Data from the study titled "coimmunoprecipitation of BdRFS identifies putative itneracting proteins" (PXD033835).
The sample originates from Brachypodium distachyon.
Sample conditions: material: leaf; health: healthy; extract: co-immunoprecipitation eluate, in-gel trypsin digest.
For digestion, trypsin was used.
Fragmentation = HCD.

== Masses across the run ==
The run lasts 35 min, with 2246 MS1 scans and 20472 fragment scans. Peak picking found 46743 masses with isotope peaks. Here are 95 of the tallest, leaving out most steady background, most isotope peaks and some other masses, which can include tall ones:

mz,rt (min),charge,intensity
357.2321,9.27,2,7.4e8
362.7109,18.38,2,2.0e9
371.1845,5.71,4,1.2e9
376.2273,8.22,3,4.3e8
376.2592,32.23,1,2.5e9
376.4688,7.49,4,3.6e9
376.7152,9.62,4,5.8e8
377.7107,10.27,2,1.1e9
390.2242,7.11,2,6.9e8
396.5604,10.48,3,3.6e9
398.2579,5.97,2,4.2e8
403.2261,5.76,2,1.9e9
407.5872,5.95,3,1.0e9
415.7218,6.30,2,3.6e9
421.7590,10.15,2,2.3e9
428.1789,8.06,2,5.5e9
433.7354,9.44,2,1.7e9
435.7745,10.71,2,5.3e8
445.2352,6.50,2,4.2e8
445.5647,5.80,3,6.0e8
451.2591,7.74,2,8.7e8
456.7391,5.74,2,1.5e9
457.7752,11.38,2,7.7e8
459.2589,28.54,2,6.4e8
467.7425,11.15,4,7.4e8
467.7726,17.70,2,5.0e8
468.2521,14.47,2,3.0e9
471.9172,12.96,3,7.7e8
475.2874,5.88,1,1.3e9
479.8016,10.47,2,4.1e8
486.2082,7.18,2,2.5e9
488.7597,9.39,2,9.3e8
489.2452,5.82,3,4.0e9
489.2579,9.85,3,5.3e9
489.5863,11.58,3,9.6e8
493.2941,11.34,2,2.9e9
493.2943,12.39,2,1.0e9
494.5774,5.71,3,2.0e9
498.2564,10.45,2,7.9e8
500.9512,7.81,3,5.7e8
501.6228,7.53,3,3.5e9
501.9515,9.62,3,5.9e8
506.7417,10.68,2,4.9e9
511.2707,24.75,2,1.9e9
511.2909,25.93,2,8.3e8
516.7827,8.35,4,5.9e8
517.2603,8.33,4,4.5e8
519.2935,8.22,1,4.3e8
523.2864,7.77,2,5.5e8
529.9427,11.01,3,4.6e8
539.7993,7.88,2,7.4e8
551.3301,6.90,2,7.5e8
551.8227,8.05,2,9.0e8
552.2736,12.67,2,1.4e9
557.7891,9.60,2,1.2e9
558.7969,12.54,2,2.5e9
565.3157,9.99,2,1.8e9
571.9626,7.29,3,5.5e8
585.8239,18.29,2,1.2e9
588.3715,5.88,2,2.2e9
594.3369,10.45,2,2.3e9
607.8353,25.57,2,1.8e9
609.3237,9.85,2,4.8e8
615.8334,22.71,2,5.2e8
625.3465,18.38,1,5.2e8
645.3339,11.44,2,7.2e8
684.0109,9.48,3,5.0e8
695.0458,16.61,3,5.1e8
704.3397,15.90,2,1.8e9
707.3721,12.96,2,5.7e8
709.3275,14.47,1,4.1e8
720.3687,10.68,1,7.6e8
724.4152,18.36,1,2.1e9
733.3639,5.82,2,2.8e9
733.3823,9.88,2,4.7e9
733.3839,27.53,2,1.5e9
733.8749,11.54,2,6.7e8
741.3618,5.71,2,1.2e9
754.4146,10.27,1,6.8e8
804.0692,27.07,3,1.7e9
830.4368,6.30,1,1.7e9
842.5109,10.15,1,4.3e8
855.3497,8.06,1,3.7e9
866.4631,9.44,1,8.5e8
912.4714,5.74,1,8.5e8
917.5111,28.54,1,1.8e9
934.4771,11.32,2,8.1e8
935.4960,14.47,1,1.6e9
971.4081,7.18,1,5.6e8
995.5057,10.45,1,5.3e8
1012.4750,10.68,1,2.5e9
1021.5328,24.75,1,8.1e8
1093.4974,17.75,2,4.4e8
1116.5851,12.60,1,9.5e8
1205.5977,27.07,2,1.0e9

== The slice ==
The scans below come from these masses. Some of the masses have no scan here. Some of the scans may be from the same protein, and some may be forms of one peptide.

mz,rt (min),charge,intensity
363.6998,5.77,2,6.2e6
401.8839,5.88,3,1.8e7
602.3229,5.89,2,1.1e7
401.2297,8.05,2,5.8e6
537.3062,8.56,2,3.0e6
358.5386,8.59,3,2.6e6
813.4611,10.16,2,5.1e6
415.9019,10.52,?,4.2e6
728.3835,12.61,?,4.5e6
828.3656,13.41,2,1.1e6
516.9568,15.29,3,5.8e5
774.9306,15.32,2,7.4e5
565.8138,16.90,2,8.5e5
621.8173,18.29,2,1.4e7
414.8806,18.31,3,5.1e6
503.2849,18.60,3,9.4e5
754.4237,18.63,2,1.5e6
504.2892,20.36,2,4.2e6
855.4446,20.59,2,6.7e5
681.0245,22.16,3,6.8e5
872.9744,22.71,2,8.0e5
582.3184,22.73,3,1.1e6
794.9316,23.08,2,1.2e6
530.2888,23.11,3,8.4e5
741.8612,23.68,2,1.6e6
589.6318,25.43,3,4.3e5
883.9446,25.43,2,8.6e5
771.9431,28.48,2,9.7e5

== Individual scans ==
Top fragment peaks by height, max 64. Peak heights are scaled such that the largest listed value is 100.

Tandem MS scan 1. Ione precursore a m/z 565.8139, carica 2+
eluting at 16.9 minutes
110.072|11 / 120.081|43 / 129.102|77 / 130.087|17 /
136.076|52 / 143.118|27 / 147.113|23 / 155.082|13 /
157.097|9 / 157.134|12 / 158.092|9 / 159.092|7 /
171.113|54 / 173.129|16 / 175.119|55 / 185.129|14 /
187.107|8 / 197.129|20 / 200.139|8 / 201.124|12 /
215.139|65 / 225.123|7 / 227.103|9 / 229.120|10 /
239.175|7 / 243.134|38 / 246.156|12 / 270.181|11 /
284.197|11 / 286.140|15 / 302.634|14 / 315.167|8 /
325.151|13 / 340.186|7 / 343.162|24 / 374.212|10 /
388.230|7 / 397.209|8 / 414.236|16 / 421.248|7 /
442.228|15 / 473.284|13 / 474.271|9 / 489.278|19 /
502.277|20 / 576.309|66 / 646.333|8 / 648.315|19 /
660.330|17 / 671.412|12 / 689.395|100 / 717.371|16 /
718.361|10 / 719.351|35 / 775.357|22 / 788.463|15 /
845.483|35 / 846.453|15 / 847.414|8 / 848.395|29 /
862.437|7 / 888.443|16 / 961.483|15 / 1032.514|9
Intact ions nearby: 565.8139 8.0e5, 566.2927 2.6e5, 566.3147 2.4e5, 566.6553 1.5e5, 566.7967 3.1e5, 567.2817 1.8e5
Rank 1: GDLGVLSTAAAR [0.98]
Fragment ions:
y1-NH3	158.092
y1	175.119
y2	246.156
int. LGV	270.181
b3	286.140
a4	315.167
b4-H2O	325.151
b4	343.162
y4	388.230
y9-H2O²⁺	414.236
b5	442.228
y5	489.278
y6	576.309
y7	689.395
y8	788.463
y9	845.483

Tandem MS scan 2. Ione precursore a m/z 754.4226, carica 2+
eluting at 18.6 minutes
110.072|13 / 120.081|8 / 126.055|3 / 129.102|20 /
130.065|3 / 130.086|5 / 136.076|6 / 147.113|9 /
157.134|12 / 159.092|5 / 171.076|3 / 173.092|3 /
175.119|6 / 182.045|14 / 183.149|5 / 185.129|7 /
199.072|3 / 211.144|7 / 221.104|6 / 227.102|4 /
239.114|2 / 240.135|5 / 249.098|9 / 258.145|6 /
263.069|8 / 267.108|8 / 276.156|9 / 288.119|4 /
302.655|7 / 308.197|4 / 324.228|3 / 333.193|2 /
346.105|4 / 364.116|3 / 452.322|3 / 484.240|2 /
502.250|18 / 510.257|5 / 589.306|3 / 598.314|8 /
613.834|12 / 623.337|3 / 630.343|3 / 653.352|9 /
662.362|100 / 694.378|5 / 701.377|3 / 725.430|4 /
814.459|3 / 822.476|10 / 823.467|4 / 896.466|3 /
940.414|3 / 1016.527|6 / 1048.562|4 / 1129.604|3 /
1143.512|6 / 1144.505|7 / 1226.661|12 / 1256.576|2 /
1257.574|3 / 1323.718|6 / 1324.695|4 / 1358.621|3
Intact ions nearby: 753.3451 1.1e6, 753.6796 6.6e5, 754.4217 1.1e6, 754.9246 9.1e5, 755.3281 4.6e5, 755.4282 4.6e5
Rank 1: ALPPLSDLAKPEEK [0.99]
Fragment ions:
y1-H2O	129.102
y1-NH3	130.086
y1	147.113
a2	157.134
int. LP-CO	183.149
b2	185.129
int. LP	211.144
int. PE	227.102
y2-H2O	258.145
y2	276.156
int. LPP	308.197
y4-H2O	484.240
y4	502.250
int. PPLSD	510.257
y11²⁺	613.834
int. PPLSDL	623.337
y5	630.343
y12-H2O²⁺	653.352
y12²⁺	662.362
b7	694.378
y6	701.377
y7	814.459
y9	1016.527
y10	1129.604
y11	1226.661
y12	1323.718

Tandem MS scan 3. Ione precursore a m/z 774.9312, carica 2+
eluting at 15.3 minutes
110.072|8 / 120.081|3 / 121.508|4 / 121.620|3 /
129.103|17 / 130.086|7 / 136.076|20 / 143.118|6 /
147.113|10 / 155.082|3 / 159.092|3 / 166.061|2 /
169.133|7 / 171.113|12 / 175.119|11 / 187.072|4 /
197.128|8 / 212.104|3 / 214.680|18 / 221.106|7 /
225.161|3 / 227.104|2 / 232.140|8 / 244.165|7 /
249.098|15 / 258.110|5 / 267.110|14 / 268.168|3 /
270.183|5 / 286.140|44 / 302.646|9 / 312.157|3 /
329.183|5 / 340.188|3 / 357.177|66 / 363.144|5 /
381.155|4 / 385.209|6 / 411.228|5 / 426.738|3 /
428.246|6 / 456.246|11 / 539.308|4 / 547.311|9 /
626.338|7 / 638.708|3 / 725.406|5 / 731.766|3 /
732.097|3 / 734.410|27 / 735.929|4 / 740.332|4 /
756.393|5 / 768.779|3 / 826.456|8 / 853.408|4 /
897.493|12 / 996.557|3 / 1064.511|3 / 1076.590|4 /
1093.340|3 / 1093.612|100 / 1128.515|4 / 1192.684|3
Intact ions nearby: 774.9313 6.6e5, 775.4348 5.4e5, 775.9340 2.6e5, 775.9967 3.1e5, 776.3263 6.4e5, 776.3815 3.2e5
Rank 1: ADVAVPVATVSGVHAR [0.99]
Fragment ions:
imm(H)	110.072
int. VA-CO	143.118
int. VP-CO	169.133
int. VA	171.113
y1	175.119
b2	187.072
int. VP	197.128
int. AVP	268.168
int. VAV	270.183
b3	286.140
a4	329.183
b4	357.177
int. DVAV	385.209
b5	456.246
y5	539.308
y11²⁺	547.311
y6	626.338
y7	725.406
y8	826.456
y9	897.493
y10	996.557
y11-NH3	1076.590
y11	1093.612
y12	1192.684

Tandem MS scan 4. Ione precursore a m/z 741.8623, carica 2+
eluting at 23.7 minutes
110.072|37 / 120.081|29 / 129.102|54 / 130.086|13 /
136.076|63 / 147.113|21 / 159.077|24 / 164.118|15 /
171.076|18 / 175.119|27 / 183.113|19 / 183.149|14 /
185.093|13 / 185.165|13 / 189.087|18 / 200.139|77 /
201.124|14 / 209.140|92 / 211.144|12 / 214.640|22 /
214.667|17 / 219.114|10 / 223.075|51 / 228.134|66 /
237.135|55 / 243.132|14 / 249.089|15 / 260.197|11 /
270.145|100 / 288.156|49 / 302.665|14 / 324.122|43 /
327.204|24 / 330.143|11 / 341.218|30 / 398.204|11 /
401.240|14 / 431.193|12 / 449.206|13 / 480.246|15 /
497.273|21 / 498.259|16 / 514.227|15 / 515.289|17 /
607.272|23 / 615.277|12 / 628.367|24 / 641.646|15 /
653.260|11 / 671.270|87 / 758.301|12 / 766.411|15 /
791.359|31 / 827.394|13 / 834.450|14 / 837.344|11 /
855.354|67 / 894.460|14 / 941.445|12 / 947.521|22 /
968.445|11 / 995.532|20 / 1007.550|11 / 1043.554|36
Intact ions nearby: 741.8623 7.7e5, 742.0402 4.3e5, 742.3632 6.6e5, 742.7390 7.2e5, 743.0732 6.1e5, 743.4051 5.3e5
Rank 1: STVINLPSPSYTM[Oxidation]G [0.99]
Fragment ions:
imm(Y)	136.076
y2-CH4SO	159.077
b2-H2O	171.076
b2	189.087
y2	223.075
b3-H2O	270.145
b3	288.156
y3	324.122
int. VIN	327.204
int. INL	341.218
b4	401.240
int. PSYT	449.206
b5-H2O	497.273
b5-NH3	498.259
y6-CH4SO	607.272
b6	628.367
y6-H2O	653.260
y6	671.270
y7	758.301
y8-CH4SO	791.359
y8-H2O	837.344
y8	855.354
y9	968.445

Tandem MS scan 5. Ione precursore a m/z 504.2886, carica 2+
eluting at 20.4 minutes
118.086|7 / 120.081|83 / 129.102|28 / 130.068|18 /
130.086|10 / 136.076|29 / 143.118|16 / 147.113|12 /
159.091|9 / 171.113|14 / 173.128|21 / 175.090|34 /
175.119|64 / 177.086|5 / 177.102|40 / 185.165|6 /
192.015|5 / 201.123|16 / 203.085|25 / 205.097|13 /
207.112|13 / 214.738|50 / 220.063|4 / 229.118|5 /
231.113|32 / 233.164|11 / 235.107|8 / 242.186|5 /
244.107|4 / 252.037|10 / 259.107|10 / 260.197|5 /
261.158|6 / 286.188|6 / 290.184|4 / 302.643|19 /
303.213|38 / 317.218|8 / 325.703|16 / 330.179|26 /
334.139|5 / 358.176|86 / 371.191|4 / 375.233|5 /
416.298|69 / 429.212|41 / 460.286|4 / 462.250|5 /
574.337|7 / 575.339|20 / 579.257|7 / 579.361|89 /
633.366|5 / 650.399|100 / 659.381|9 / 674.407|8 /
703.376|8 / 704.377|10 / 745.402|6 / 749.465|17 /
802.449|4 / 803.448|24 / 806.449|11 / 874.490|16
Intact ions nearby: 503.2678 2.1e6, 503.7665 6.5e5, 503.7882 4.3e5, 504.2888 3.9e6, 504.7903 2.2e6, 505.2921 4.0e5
Rank 1: [Gln->pyro-Glu]-QFVAYIKR [0.99]
Fragment ions:
imm(F)	120.081
imm(Y)	136.076
int. VA-CO	143.118
int. VA	171.113
y1	175.119
int. AY-CO	207.112
a2	231.113
int. AY	235.107
int. IK	242.186
b2	259.107
y2-NH3	286.188
y4²⁺	290.184
y2	303.213
y5²⁺	325.703
a3	330.179
b3	358.176
y6²⁺	375.233
y3	416.298
b4	429.212
y4	579.361
y5-NH3	633.366
y5	650.399
y6	749.465

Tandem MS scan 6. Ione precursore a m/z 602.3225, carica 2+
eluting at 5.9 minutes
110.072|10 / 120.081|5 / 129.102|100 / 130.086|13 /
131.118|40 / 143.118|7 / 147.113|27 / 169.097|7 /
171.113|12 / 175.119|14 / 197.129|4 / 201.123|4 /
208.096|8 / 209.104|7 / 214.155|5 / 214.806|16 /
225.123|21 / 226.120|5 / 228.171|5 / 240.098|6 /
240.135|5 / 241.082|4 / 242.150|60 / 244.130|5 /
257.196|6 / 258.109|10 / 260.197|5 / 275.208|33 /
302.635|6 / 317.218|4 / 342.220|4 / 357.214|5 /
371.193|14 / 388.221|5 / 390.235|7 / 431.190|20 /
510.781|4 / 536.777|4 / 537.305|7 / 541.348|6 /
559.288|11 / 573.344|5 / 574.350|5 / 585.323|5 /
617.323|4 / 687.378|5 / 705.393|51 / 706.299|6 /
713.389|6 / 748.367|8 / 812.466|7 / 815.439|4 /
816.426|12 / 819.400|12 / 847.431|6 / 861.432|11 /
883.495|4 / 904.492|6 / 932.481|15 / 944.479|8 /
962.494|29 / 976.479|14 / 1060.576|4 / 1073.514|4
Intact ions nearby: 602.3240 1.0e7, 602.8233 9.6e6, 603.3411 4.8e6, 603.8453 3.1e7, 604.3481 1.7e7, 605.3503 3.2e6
Rank 1: LQEQPAFDKK [0.99]
Fragment ions:
imm(F)	120.081
y1-H2O	129.102
y1-NH3	130.086
y1	147.113
a2	214.155
b2-NH3	225.123
b2	242.150
y2-H2O	257.196
y2	275.208
b3	371.193
y3	390.235
int. PAFD	431.190
y9-H2O²⁺	536.777
y4	537.305
int. PAFDK	559.288
y6-H2O	687.378
y6	705.393
y7-H2O	815.439
y7-NH3	816.426
y8-H2O	944.479
y8	962.494

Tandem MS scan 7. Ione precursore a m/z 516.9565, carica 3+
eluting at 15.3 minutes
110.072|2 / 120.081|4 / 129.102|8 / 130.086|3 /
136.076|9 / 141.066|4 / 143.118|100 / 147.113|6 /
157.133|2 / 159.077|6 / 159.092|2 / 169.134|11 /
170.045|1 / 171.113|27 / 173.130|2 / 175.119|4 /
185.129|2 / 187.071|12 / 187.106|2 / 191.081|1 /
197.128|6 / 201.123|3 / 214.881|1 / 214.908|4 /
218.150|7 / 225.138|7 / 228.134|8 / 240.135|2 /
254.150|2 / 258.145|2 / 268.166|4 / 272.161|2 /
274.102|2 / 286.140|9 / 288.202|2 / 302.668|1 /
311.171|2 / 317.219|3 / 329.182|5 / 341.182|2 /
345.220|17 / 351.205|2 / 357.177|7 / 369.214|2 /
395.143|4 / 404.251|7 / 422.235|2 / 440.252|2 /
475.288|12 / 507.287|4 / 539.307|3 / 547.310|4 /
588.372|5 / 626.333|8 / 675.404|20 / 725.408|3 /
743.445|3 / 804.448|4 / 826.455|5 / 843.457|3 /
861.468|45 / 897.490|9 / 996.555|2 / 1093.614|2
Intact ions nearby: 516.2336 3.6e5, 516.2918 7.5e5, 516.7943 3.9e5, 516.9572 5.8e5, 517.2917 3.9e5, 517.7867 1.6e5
Same neutral mass as scan 3, at another charge and at about the same time. The peaks in common include that scan's y5, y6, y7, y8, y9, y10, y11 and y11²⁺.
Rank 1: ADVAVPVATVSGVHAR [0.99]
Fragment ions:
imm(H)	110.072
a2	159.077
y1	175.119
b2	187.071
a3	258.145
b3	286.140
a4	329.182
b4	357.177
y5	539.307
y11²⁺	547.310
y6	626.333
y7	725.408
y8	826.455
y9	897.490
y10	996.555
y11	1093.614

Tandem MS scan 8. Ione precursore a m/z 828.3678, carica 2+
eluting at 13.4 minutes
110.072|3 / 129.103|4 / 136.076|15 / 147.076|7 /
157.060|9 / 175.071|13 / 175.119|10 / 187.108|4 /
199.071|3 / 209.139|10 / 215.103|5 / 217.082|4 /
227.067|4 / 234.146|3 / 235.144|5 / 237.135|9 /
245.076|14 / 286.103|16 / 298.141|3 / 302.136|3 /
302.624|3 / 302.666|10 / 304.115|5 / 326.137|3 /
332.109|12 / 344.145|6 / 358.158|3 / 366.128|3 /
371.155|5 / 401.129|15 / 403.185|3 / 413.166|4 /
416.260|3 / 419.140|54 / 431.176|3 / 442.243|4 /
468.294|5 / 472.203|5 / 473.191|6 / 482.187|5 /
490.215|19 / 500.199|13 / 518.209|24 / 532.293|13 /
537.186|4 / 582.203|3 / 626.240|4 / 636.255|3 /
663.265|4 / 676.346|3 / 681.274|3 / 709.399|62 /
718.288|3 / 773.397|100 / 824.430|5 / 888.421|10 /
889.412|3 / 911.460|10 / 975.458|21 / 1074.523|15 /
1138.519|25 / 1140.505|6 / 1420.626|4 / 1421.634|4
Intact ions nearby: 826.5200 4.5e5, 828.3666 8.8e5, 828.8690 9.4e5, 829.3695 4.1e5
Rank 1: SSEDVYSDPGSPM[Oxidation]LR [0.99]
Fragment ions:
imm(Y)	136.076
a2	147.076
b2-H2O	157.060
b2	175.071
y1	175.119
int. DV-CO	187.108
int. SE-H2O	199.071
int. DV	215.103
int. SE	217.082
int. ED-H2O	227.067
int. ED	245.076
b3-H2O	286.103
b3	304.115
int. EDV-H2O	326.137
int. SED	332.109
int. EDV	344.145
int. YSD	366.128
b4-H2O	401.129
b4	419.140
int. SEDV	431.176
y4-CH4SO	468.294
a5	490.215
b5-H2O	500.199
b5	518.209
y4	532.293
b6-H2O	663.265
y6	676.346
b6	681.274
y7-CH4SO	709.399
y7	773.397
y8-CH4SO	824.430
y8	888.421
y9-CH4SO	911.460
y9	975.458
y10-CH4SO	1074.523
y10	1138.519

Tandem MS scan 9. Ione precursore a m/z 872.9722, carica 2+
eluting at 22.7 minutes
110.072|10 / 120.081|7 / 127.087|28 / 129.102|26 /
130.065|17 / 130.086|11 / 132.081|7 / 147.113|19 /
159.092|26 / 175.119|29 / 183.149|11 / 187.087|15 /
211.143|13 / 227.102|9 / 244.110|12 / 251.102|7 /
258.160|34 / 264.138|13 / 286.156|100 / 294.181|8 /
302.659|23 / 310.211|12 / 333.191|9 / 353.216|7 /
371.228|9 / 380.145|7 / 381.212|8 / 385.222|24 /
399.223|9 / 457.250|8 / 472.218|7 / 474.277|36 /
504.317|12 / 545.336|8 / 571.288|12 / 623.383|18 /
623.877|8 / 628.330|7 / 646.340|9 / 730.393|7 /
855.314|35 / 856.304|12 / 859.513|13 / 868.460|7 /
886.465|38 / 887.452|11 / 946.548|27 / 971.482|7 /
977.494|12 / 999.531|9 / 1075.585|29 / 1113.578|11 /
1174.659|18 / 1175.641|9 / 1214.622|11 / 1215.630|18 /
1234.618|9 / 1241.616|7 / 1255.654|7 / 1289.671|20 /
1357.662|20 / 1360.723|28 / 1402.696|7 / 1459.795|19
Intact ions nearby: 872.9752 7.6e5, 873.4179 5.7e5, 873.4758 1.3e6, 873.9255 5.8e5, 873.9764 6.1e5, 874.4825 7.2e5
Rank 1: VWVADVESGAARPLFK [0.99]
Fragment ions:
imm(F)	120.081
y1-H2O	129.102
y1-NH3	130.086
y1	147.113
imm(W)	159.092
int. PL-CO	183.149
int. PL	211.143
a2	258.160
b2	286.156
y2	294.181
b3	385.222
int. WVAD	472.218
y4	504.317
b5	571.288
y14²⁺	730.393
y8	859.513
y9	946.548
y10	1075.585
y11	1174.659
b12	1241.616
y12	1289.671
y13	1360.723
y14	1459.795

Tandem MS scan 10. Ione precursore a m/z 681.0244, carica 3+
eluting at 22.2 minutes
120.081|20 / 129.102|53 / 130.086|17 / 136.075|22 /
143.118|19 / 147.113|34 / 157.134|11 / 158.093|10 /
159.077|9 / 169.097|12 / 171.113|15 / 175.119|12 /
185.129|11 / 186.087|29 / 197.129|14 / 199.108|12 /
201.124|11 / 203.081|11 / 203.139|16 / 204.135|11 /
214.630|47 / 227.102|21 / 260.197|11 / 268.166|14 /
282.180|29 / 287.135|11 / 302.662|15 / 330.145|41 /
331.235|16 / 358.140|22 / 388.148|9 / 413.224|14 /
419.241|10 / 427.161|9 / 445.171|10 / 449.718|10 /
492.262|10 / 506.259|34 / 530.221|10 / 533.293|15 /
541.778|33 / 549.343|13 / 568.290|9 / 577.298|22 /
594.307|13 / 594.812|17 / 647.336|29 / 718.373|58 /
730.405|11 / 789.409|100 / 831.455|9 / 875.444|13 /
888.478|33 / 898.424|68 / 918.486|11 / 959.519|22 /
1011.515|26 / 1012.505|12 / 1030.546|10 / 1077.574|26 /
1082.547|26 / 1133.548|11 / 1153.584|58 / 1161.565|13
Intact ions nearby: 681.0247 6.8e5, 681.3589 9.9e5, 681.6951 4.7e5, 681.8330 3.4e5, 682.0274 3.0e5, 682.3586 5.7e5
Rank 1: SAERPELDLAAVAANSDAIK [0.99]
Fragment ions:
y1-H2O	129.102
y1-NH3	130.086
int. AV-CO	143.118
y1	147.113
int. LA-CO	157.134
int. AN-CO	158.093
b2	159.077
int. AV	171.113
int. LA	185.129
int. AN	186.087
int. PE-CO	199.108
y4-H2O²⁺	214.630
int. PE	227.102
y2	260.197
y3	331.235
int. ANSD	388.148
b8²⁺	449.718
b9²⁺	506.259
y5	533.293
b10²⁺	541.778
b11-H2O²⁺	568.290
b11²⁺	577.298
y6	647.336
y7	718.373
y8	789.409
y9	888.478
b8	898.424
y10	959.519
b9	1011.515
y11	1030.546
b10	1082.547
b11	1153.584

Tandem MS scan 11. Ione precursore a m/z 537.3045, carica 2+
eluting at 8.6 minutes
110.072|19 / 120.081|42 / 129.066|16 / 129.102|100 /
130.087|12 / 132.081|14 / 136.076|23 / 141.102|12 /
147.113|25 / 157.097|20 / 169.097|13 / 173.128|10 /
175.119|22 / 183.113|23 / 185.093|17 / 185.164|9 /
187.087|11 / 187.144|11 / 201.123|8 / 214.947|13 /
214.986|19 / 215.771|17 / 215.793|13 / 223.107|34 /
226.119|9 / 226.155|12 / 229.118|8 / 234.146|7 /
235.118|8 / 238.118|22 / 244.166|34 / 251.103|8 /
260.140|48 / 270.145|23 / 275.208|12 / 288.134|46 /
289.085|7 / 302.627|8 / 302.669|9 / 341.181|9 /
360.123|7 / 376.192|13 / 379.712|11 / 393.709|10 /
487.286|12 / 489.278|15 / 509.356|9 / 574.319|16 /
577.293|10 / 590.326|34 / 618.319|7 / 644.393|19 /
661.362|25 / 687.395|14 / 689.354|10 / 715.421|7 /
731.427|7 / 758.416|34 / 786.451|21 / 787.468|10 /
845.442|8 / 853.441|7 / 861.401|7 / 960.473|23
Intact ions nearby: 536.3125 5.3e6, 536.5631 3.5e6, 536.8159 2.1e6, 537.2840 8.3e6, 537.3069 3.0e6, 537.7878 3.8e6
Rank 1: TWVISPDKK [0.90]
Fragment ions:
y1-H2O	129.102
y1-NH3	130.087
y1	147.113
a2	260.140
y2	275.208
b2	288.134
y4	487.286
y5	574.319

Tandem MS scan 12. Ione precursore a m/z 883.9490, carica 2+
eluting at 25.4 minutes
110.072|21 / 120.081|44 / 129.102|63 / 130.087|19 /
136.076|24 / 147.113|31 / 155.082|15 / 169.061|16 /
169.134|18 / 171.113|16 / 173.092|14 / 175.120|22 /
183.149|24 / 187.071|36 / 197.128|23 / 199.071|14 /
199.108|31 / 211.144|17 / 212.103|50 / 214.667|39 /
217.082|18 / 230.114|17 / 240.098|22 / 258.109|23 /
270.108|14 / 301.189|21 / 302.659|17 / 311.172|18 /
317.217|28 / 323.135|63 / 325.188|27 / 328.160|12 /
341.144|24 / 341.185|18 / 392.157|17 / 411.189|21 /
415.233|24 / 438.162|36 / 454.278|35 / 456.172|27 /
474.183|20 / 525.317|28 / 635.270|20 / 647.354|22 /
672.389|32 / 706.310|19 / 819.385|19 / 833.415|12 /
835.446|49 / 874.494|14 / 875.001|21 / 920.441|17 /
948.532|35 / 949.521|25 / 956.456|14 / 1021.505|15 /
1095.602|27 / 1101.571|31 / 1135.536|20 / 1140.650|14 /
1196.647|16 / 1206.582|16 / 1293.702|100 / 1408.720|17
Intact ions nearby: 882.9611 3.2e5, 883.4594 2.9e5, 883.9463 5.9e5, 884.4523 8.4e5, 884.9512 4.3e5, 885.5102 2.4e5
Rank 1: EGATDPTFLYFAHGLK [0.90]
Fragment ions:
imm(H)	110.072
imm(F)	120.081
y1-H2O	129.102
y1-NH3	130.087
imm(Y)	136.076
y1	147.113
int. AT-H2O	155.082
b2-H2O	169.061
int. GL	171.113
int. AT	173.092
b2	187.071
int. TD-H2O	199.071
int. PT	199.108
int. TD	217.082
a3	230.114
b3-H2O	240.098
b3	258.109
y3	317.217
b4-H2O	341.144
y4	454.278
b5-H2O	456.172
b5	474.183
y5	525.317
y11²⁺	647.354
y6	672.389
y7	835.446
y8	948.532
y9	1095.602
y10	1196.647
y11	1293.702
y12	1408.720

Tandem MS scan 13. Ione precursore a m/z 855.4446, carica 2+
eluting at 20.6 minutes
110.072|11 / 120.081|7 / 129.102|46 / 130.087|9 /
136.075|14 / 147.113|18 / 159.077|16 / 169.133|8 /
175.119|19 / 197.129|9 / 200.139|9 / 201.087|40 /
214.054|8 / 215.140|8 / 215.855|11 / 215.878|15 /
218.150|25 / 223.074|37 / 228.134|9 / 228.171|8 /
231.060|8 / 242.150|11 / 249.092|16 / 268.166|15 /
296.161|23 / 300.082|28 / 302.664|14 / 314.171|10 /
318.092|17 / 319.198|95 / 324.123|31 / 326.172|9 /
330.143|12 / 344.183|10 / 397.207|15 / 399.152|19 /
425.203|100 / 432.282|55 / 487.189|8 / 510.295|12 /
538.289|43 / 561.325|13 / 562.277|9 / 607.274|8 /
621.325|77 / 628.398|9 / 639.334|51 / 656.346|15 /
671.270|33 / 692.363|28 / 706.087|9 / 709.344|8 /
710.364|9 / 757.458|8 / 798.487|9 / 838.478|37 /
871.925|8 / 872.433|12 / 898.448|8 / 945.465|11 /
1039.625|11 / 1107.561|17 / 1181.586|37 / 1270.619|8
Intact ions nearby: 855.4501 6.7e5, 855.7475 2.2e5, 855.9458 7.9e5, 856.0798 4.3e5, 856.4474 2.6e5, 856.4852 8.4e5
Against scan 4, this peptide measures about 227.16 Da heavier. Recurring here: that scan's y2, y3 and y6. Shifted by that mass: that scan's b4 to 628.398 (b6 here).
Rank 1: VKSTVINLPSPSYTM[Oxidation]G [0.90]
Fragment ions:
imm(Y)	136.075
y2-CH4SO	159.077
y2	223.074
b2	228.171
y3	324.123
y4	487.189
y6-CH4SO	607.274
b6	628.398
y6	671.270
b10	1039.625

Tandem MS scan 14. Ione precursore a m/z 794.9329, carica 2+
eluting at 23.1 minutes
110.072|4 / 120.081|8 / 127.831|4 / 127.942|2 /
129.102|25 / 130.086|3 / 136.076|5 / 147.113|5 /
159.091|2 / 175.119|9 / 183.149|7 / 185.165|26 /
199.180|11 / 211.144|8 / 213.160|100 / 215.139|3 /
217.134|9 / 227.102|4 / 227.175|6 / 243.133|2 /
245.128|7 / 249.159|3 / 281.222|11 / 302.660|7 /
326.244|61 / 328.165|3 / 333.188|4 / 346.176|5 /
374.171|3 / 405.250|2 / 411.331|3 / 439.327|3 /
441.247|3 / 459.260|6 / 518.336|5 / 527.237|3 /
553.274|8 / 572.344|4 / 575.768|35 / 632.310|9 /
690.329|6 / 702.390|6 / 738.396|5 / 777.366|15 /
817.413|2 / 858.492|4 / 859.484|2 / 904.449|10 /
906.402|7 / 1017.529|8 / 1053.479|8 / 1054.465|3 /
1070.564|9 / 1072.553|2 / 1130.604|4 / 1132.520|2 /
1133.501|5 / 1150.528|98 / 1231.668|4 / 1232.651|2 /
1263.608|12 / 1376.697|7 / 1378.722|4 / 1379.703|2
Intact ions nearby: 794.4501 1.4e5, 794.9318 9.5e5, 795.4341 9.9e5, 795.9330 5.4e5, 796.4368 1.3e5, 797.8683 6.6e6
Rank 1: LVILPFESHGYSAR [0.99]
Fragment ions:
imm(H)	110.072
imm(F)	120.081
imm(Y)	136.076
y1	175.119
int. LP-CO	183.149
a2	185.165
int. IL-CO	199.180
int. LP	211.144
b2	213.160
int. PF-CO	217.134
int. IL	227.175
int. PF	245.128
b3	326.244
y3	333.188
int. PFE	374.171
a4	411.331
b4	439.327
y9²⁺	527.237
y5	553.274
y10²⁺	575.768
y11²⁺	632.310
y6	690.329
y7	777.366
y8	906.402
y9	1053.479
y10-H2O	1132.520
y10-NH3	1133.501
y10	1150.528
y11	1263.608
y12	1376.697

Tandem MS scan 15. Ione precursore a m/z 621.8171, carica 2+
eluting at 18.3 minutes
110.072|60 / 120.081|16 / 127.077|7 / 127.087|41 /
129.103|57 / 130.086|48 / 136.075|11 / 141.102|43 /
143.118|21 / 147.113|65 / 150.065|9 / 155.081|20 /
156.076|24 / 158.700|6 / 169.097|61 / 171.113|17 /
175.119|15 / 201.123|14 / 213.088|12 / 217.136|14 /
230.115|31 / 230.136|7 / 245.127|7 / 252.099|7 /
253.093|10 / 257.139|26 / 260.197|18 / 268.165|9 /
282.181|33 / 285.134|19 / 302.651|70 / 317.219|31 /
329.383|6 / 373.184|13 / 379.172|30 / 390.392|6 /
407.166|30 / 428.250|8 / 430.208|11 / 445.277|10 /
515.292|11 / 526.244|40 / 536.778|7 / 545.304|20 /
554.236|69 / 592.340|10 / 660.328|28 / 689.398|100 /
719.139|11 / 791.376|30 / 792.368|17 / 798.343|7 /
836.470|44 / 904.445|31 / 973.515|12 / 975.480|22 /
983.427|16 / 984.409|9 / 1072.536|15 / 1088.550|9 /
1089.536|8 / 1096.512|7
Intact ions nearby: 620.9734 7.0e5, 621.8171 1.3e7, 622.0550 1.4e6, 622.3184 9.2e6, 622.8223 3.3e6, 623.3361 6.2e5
Rank 1: GPDHFPFQGLK [0.99]
Fragment ions:
imm(H)	110.072
imm(F)	120.081
a2	127.087
y1-H2O	129.103
y1-NH3	130.086
int. GL-CO	143.118
y1	147.113
b2	155.081
int. GL	171.113
int. PD	213.088
int. FP	245.127
b3-H2O	252.099
int. DH	253.093
int. HF-CO	257.139
y2	260.197
int. HF	285.134
y3	317.219
int. PFQ	373.184
a4	379.172
b4	407.166
y4-NH3	428.250
int. PFQG	430.208
y4	445.277
a5	526.244
b5	554.236
y5	592.340
y6	689.398
y7	836.470
y8	973.515
b9	983.427
y9	1088.550
b10	1096.512

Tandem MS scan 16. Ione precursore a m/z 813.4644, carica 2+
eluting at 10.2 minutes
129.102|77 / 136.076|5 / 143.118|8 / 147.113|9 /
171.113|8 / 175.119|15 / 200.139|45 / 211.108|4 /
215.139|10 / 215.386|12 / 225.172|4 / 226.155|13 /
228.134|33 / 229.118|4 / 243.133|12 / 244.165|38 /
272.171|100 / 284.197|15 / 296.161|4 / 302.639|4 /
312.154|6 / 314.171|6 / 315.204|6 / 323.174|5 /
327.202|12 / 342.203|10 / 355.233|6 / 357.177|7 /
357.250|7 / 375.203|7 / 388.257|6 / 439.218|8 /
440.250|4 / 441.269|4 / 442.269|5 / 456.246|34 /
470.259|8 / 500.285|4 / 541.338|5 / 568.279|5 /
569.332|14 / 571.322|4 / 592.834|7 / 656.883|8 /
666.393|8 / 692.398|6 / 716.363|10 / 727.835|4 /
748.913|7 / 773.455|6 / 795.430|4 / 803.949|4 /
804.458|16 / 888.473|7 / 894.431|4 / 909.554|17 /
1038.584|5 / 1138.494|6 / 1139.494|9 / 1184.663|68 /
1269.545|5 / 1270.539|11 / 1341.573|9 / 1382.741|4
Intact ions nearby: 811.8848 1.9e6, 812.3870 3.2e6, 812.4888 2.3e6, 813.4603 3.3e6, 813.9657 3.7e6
Rank 1: EIAKPAKDAVTEVVR [0.90]
Fragment ions:
y1	175.119
a2	215.139
b2	243.133
b3-H2O	296.161
b3	314.171
b4	442.269
y11²⁺	592.834
y12²⁺	656.883
y13²⁺	692.398
y7	773.455
parent-H2O²⁺	804.458
y8	888.473
y11	1184.663

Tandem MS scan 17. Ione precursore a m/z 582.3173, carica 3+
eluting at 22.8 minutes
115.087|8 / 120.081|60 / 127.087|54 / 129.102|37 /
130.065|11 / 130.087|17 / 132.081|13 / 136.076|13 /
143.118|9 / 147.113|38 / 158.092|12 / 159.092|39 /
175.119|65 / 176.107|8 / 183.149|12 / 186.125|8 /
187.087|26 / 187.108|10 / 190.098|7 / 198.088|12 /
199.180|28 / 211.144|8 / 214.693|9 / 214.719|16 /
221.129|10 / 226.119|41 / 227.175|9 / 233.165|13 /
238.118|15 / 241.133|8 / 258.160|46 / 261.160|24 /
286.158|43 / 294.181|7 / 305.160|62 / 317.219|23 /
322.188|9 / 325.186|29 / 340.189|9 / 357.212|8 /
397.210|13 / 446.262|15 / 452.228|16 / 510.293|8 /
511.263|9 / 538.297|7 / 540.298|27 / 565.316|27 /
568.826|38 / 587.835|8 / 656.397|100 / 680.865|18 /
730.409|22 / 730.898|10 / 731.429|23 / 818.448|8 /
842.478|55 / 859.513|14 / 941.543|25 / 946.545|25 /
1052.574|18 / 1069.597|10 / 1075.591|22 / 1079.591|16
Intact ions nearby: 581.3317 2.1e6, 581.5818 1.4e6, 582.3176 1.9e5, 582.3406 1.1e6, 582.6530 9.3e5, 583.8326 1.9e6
Same neutral mass as scan 9, at another charge and at about the same time. Shared peaks include that scan's b2, y1, y2, y8, y9, y10 and y14²⁺.
Rank 1: VWVADVESGAARPLFK [0.99]
Fragment ions:
imm(F)	120.081
y1-H2O	129.102
y1-NH3	130.087
y1	147.113
imm(W)	159.092
a2	258.160
b2	286.158
y2	294.181
y10²⁺	538.297
y11²⁺	587.835
y13²⁺	680.865
y14²⁺	730.409
y8-NH3	842.478
y8	859.513
y9	946.545
y10	1075.591

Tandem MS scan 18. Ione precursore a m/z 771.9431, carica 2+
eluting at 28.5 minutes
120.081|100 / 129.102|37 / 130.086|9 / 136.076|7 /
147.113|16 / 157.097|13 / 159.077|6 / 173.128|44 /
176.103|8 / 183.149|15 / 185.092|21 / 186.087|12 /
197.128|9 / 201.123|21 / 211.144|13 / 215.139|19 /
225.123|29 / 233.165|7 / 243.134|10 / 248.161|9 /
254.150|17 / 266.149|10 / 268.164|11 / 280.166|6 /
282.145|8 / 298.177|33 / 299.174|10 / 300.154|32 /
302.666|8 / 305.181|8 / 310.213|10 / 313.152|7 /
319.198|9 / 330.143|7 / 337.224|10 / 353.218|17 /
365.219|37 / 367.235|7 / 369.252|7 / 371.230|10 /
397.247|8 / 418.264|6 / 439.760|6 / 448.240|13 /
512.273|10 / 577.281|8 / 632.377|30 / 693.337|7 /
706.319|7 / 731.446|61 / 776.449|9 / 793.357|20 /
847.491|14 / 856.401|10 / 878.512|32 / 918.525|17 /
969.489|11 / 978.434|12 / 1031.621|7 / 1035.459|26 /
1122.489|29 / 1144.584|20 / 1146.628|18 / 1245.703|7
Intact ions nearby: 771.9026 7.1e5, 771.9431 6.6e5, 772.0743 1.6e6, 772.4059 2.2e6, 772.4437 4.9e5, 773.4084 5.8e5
Rank 1: SPLVDLAASTGLLASK [0.99]
Fragment ions:
y1-H2O	129.102
y1-NH3	130.086
y1	147.113
a2	157.097
b2	185.092
b3-H2O	280.166
b3	298.177
y3	305.181
a4	369.252
b4	397.247
y4	418.264
b5	512.273
y8	776.449
y9	847.491
y10	918.525
y11	1031.621
y12	1146.628
y13	1245.703
Probably mixed in: TVPPAVPGIVFLSGGQSEEEATK/3 at m/z 771.74, with b2 201.123, y2 248.161, y3 319.198, y4 448.240, y5 577.281, y7 793.357, y9 978.434, y10 1035.459, y11 1122.489

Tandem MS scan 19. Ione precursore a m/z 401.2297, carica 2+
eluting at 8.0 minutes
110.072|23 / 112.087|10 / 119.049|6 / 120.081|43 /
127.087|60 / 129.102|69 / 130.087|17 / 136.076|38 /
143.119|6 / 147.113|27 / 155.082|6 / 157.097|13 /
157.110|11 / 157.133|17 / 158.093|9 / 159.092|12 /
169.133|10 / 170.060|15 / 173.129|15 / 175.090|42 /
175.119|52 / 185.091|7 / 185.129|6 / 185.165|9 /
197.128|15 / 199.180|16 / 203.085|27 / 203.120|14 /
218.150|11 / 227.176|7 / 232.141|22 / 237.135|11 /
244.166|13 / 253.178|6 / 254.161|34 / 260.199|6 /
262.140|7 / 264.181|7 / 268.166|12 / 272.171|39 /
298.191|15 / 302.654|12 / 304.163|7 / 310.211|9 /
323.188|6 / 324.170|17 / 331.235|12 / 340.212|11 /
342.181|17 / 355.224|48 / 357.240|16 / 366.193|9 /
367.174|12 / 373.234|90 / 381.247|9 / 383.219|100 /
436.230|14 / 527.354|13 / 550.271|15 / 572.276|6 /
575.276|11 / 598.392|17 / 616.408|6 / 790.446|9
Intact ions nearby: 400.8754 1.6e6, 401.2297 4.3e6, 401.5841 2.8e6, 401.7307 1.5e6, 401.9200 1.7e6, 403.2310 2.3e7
Rank 1: unknown

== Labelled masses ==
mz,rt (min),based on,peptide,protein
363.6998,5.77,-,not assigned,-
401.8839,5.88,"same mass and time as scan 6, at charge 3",LQEQPAFDKK,TCTP domain-containing protein (I1IJL0)
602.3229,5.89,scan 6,LQEQPAFDKK,TCTP domain-containing protein (I1IJL0)
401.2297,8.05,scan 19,not assigned,-
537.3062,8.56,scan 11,TWVISPDKK,"Probable glutamyl endopeptidase, chloroplastic (I1H682)"
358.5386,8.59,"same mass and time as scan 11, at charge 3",TWVISPDKK,"Probable glutamyl endopeptidase, chloroplastic (I1H682)"
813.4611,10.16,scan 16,EIAKPAKDAVTEVVR,NADP-dependent glyceraldehyde-3-phosphate dehydrogenase (A0A0Q3IDB3)
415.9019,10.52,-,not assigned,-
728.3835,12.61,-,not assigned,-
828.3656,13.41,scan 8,SSEDVYSDPGSPM[Oxidation]LR,"Probable glutamyl endopeptidase, chloroplastic (I1H682)"
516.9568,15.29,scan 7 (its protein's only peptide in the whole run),ADVAVPVATVSGVHAR,FHA domain-containing protein (I1INP0) (rests on one peptide)
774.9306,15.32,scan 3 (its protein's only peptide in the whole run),ADVAVPVATVSGVHAR,FHA domain-containing protein (I1INP0) (rests on one peptide)
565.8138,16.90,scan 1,GDLGVLSTAAAR,Amine oxidase domain-containing protein (A0A0Q3RG30)
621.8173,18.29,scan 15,GPDHFPFQGLK,NADP-dependent glyceraldehyde-3-phosphate dehydrogenase (A0A0Q3IDB3)
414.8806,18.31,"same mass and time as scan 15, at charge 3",GPDHFPFQGLK,NADP-dependent glyceraldehyde-3-phosphate dehydrogenase (A0A0Q3IDB3)
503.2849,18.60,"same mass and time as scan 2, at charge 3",ALPPLSDLAKPEEK,"Probable glutamyl endopeptidase, chloroplastic (I1H682)"
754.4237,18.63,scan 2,ALPPLSDLAKPEEK,"Probable glutamyl endopeptidase, chloroplastic (I1H682)"
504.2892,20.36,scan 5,[Gln->pyro-Glu]-QFVAYIKR,TCTP domain-containing protein (I1IJL0)
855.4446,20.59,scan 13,VKSTVINLPSPSYTM[Oxidation]G,NADP-dependent glyceraldehyde-3-phosphate dehydrogenase (A0A0Q3IDB3)
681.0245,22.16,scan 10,SAERPELDLAAVAANSDAIK,Tyrosine--tRNA ligase (I1I4L8)
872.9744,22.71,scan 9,VWVADVESGAARPLFK,"Probable glutamyl endopeptidase, chloroplastic (I1H682)"
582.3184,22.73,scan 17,VWVADVESGAARPLFK,"Probable glutamyl endopeptidase, chloroplastic (I1H682)"
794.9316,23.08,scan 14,LVILPFESHGYSAR,"Probable glutamyl endopeptidase, chloroplastic (I1H682)"
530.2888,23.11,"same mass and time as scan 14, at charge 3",LVILPFESHGYSAR,"Probable glutamyl endopeptidase, chloroplastic (I1H682)"
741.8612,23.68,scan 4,STVINLPSPSYTM[Oxidation]G,NADP-dependent glyceraldehyde-3-phosphate dehydrogenase (A0A0Q3IDB3)
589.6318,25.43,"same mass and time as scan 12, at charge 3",EGATDPTFLYFAHGLK,TCTP domain-containing protein (I1IJL0)
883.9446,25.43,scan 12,EGATDPTFLYFAHGLK,TCTP domain-containing protein (I1IJL0)
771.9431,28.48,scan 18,SPLVDLAASTGLLASK,Tyrosine--tRNA ligase (I1I4L8)

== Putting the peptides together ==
- Scans 2, 8, 9, 11, 14 and 17: 5 peptides of Probable glutamyl endopeptidase, chloroplastic (LOC100833428, I1H682). These scans cover residues 119-132, 210-225, 472-480, 491-505 and 855-868 of its 939 residues.
- Scans 4, 13, 15 and 16: 4 peptides of NADP-dependent glyceraldehyde-3-phosphate dehydrogenase (LOC100834031, A0A0Q3IDB3). These scans cover residues 102-116, 458-468 and 487-502 of its 502 residues.
- Scans 5, 6 and 12: 3 peptides of TCTP domain-containing protein (LOC100832998, I1IJL0). These scans cover residues 76-93 and 149-164 of its 168 residues.
- Scans 10 and 18: 2 peptides of Tyrosine--tRNA ligase (LOC100835648, I1I4L8). These scans cover residues 136-155 and 445-460 of its 512 residues.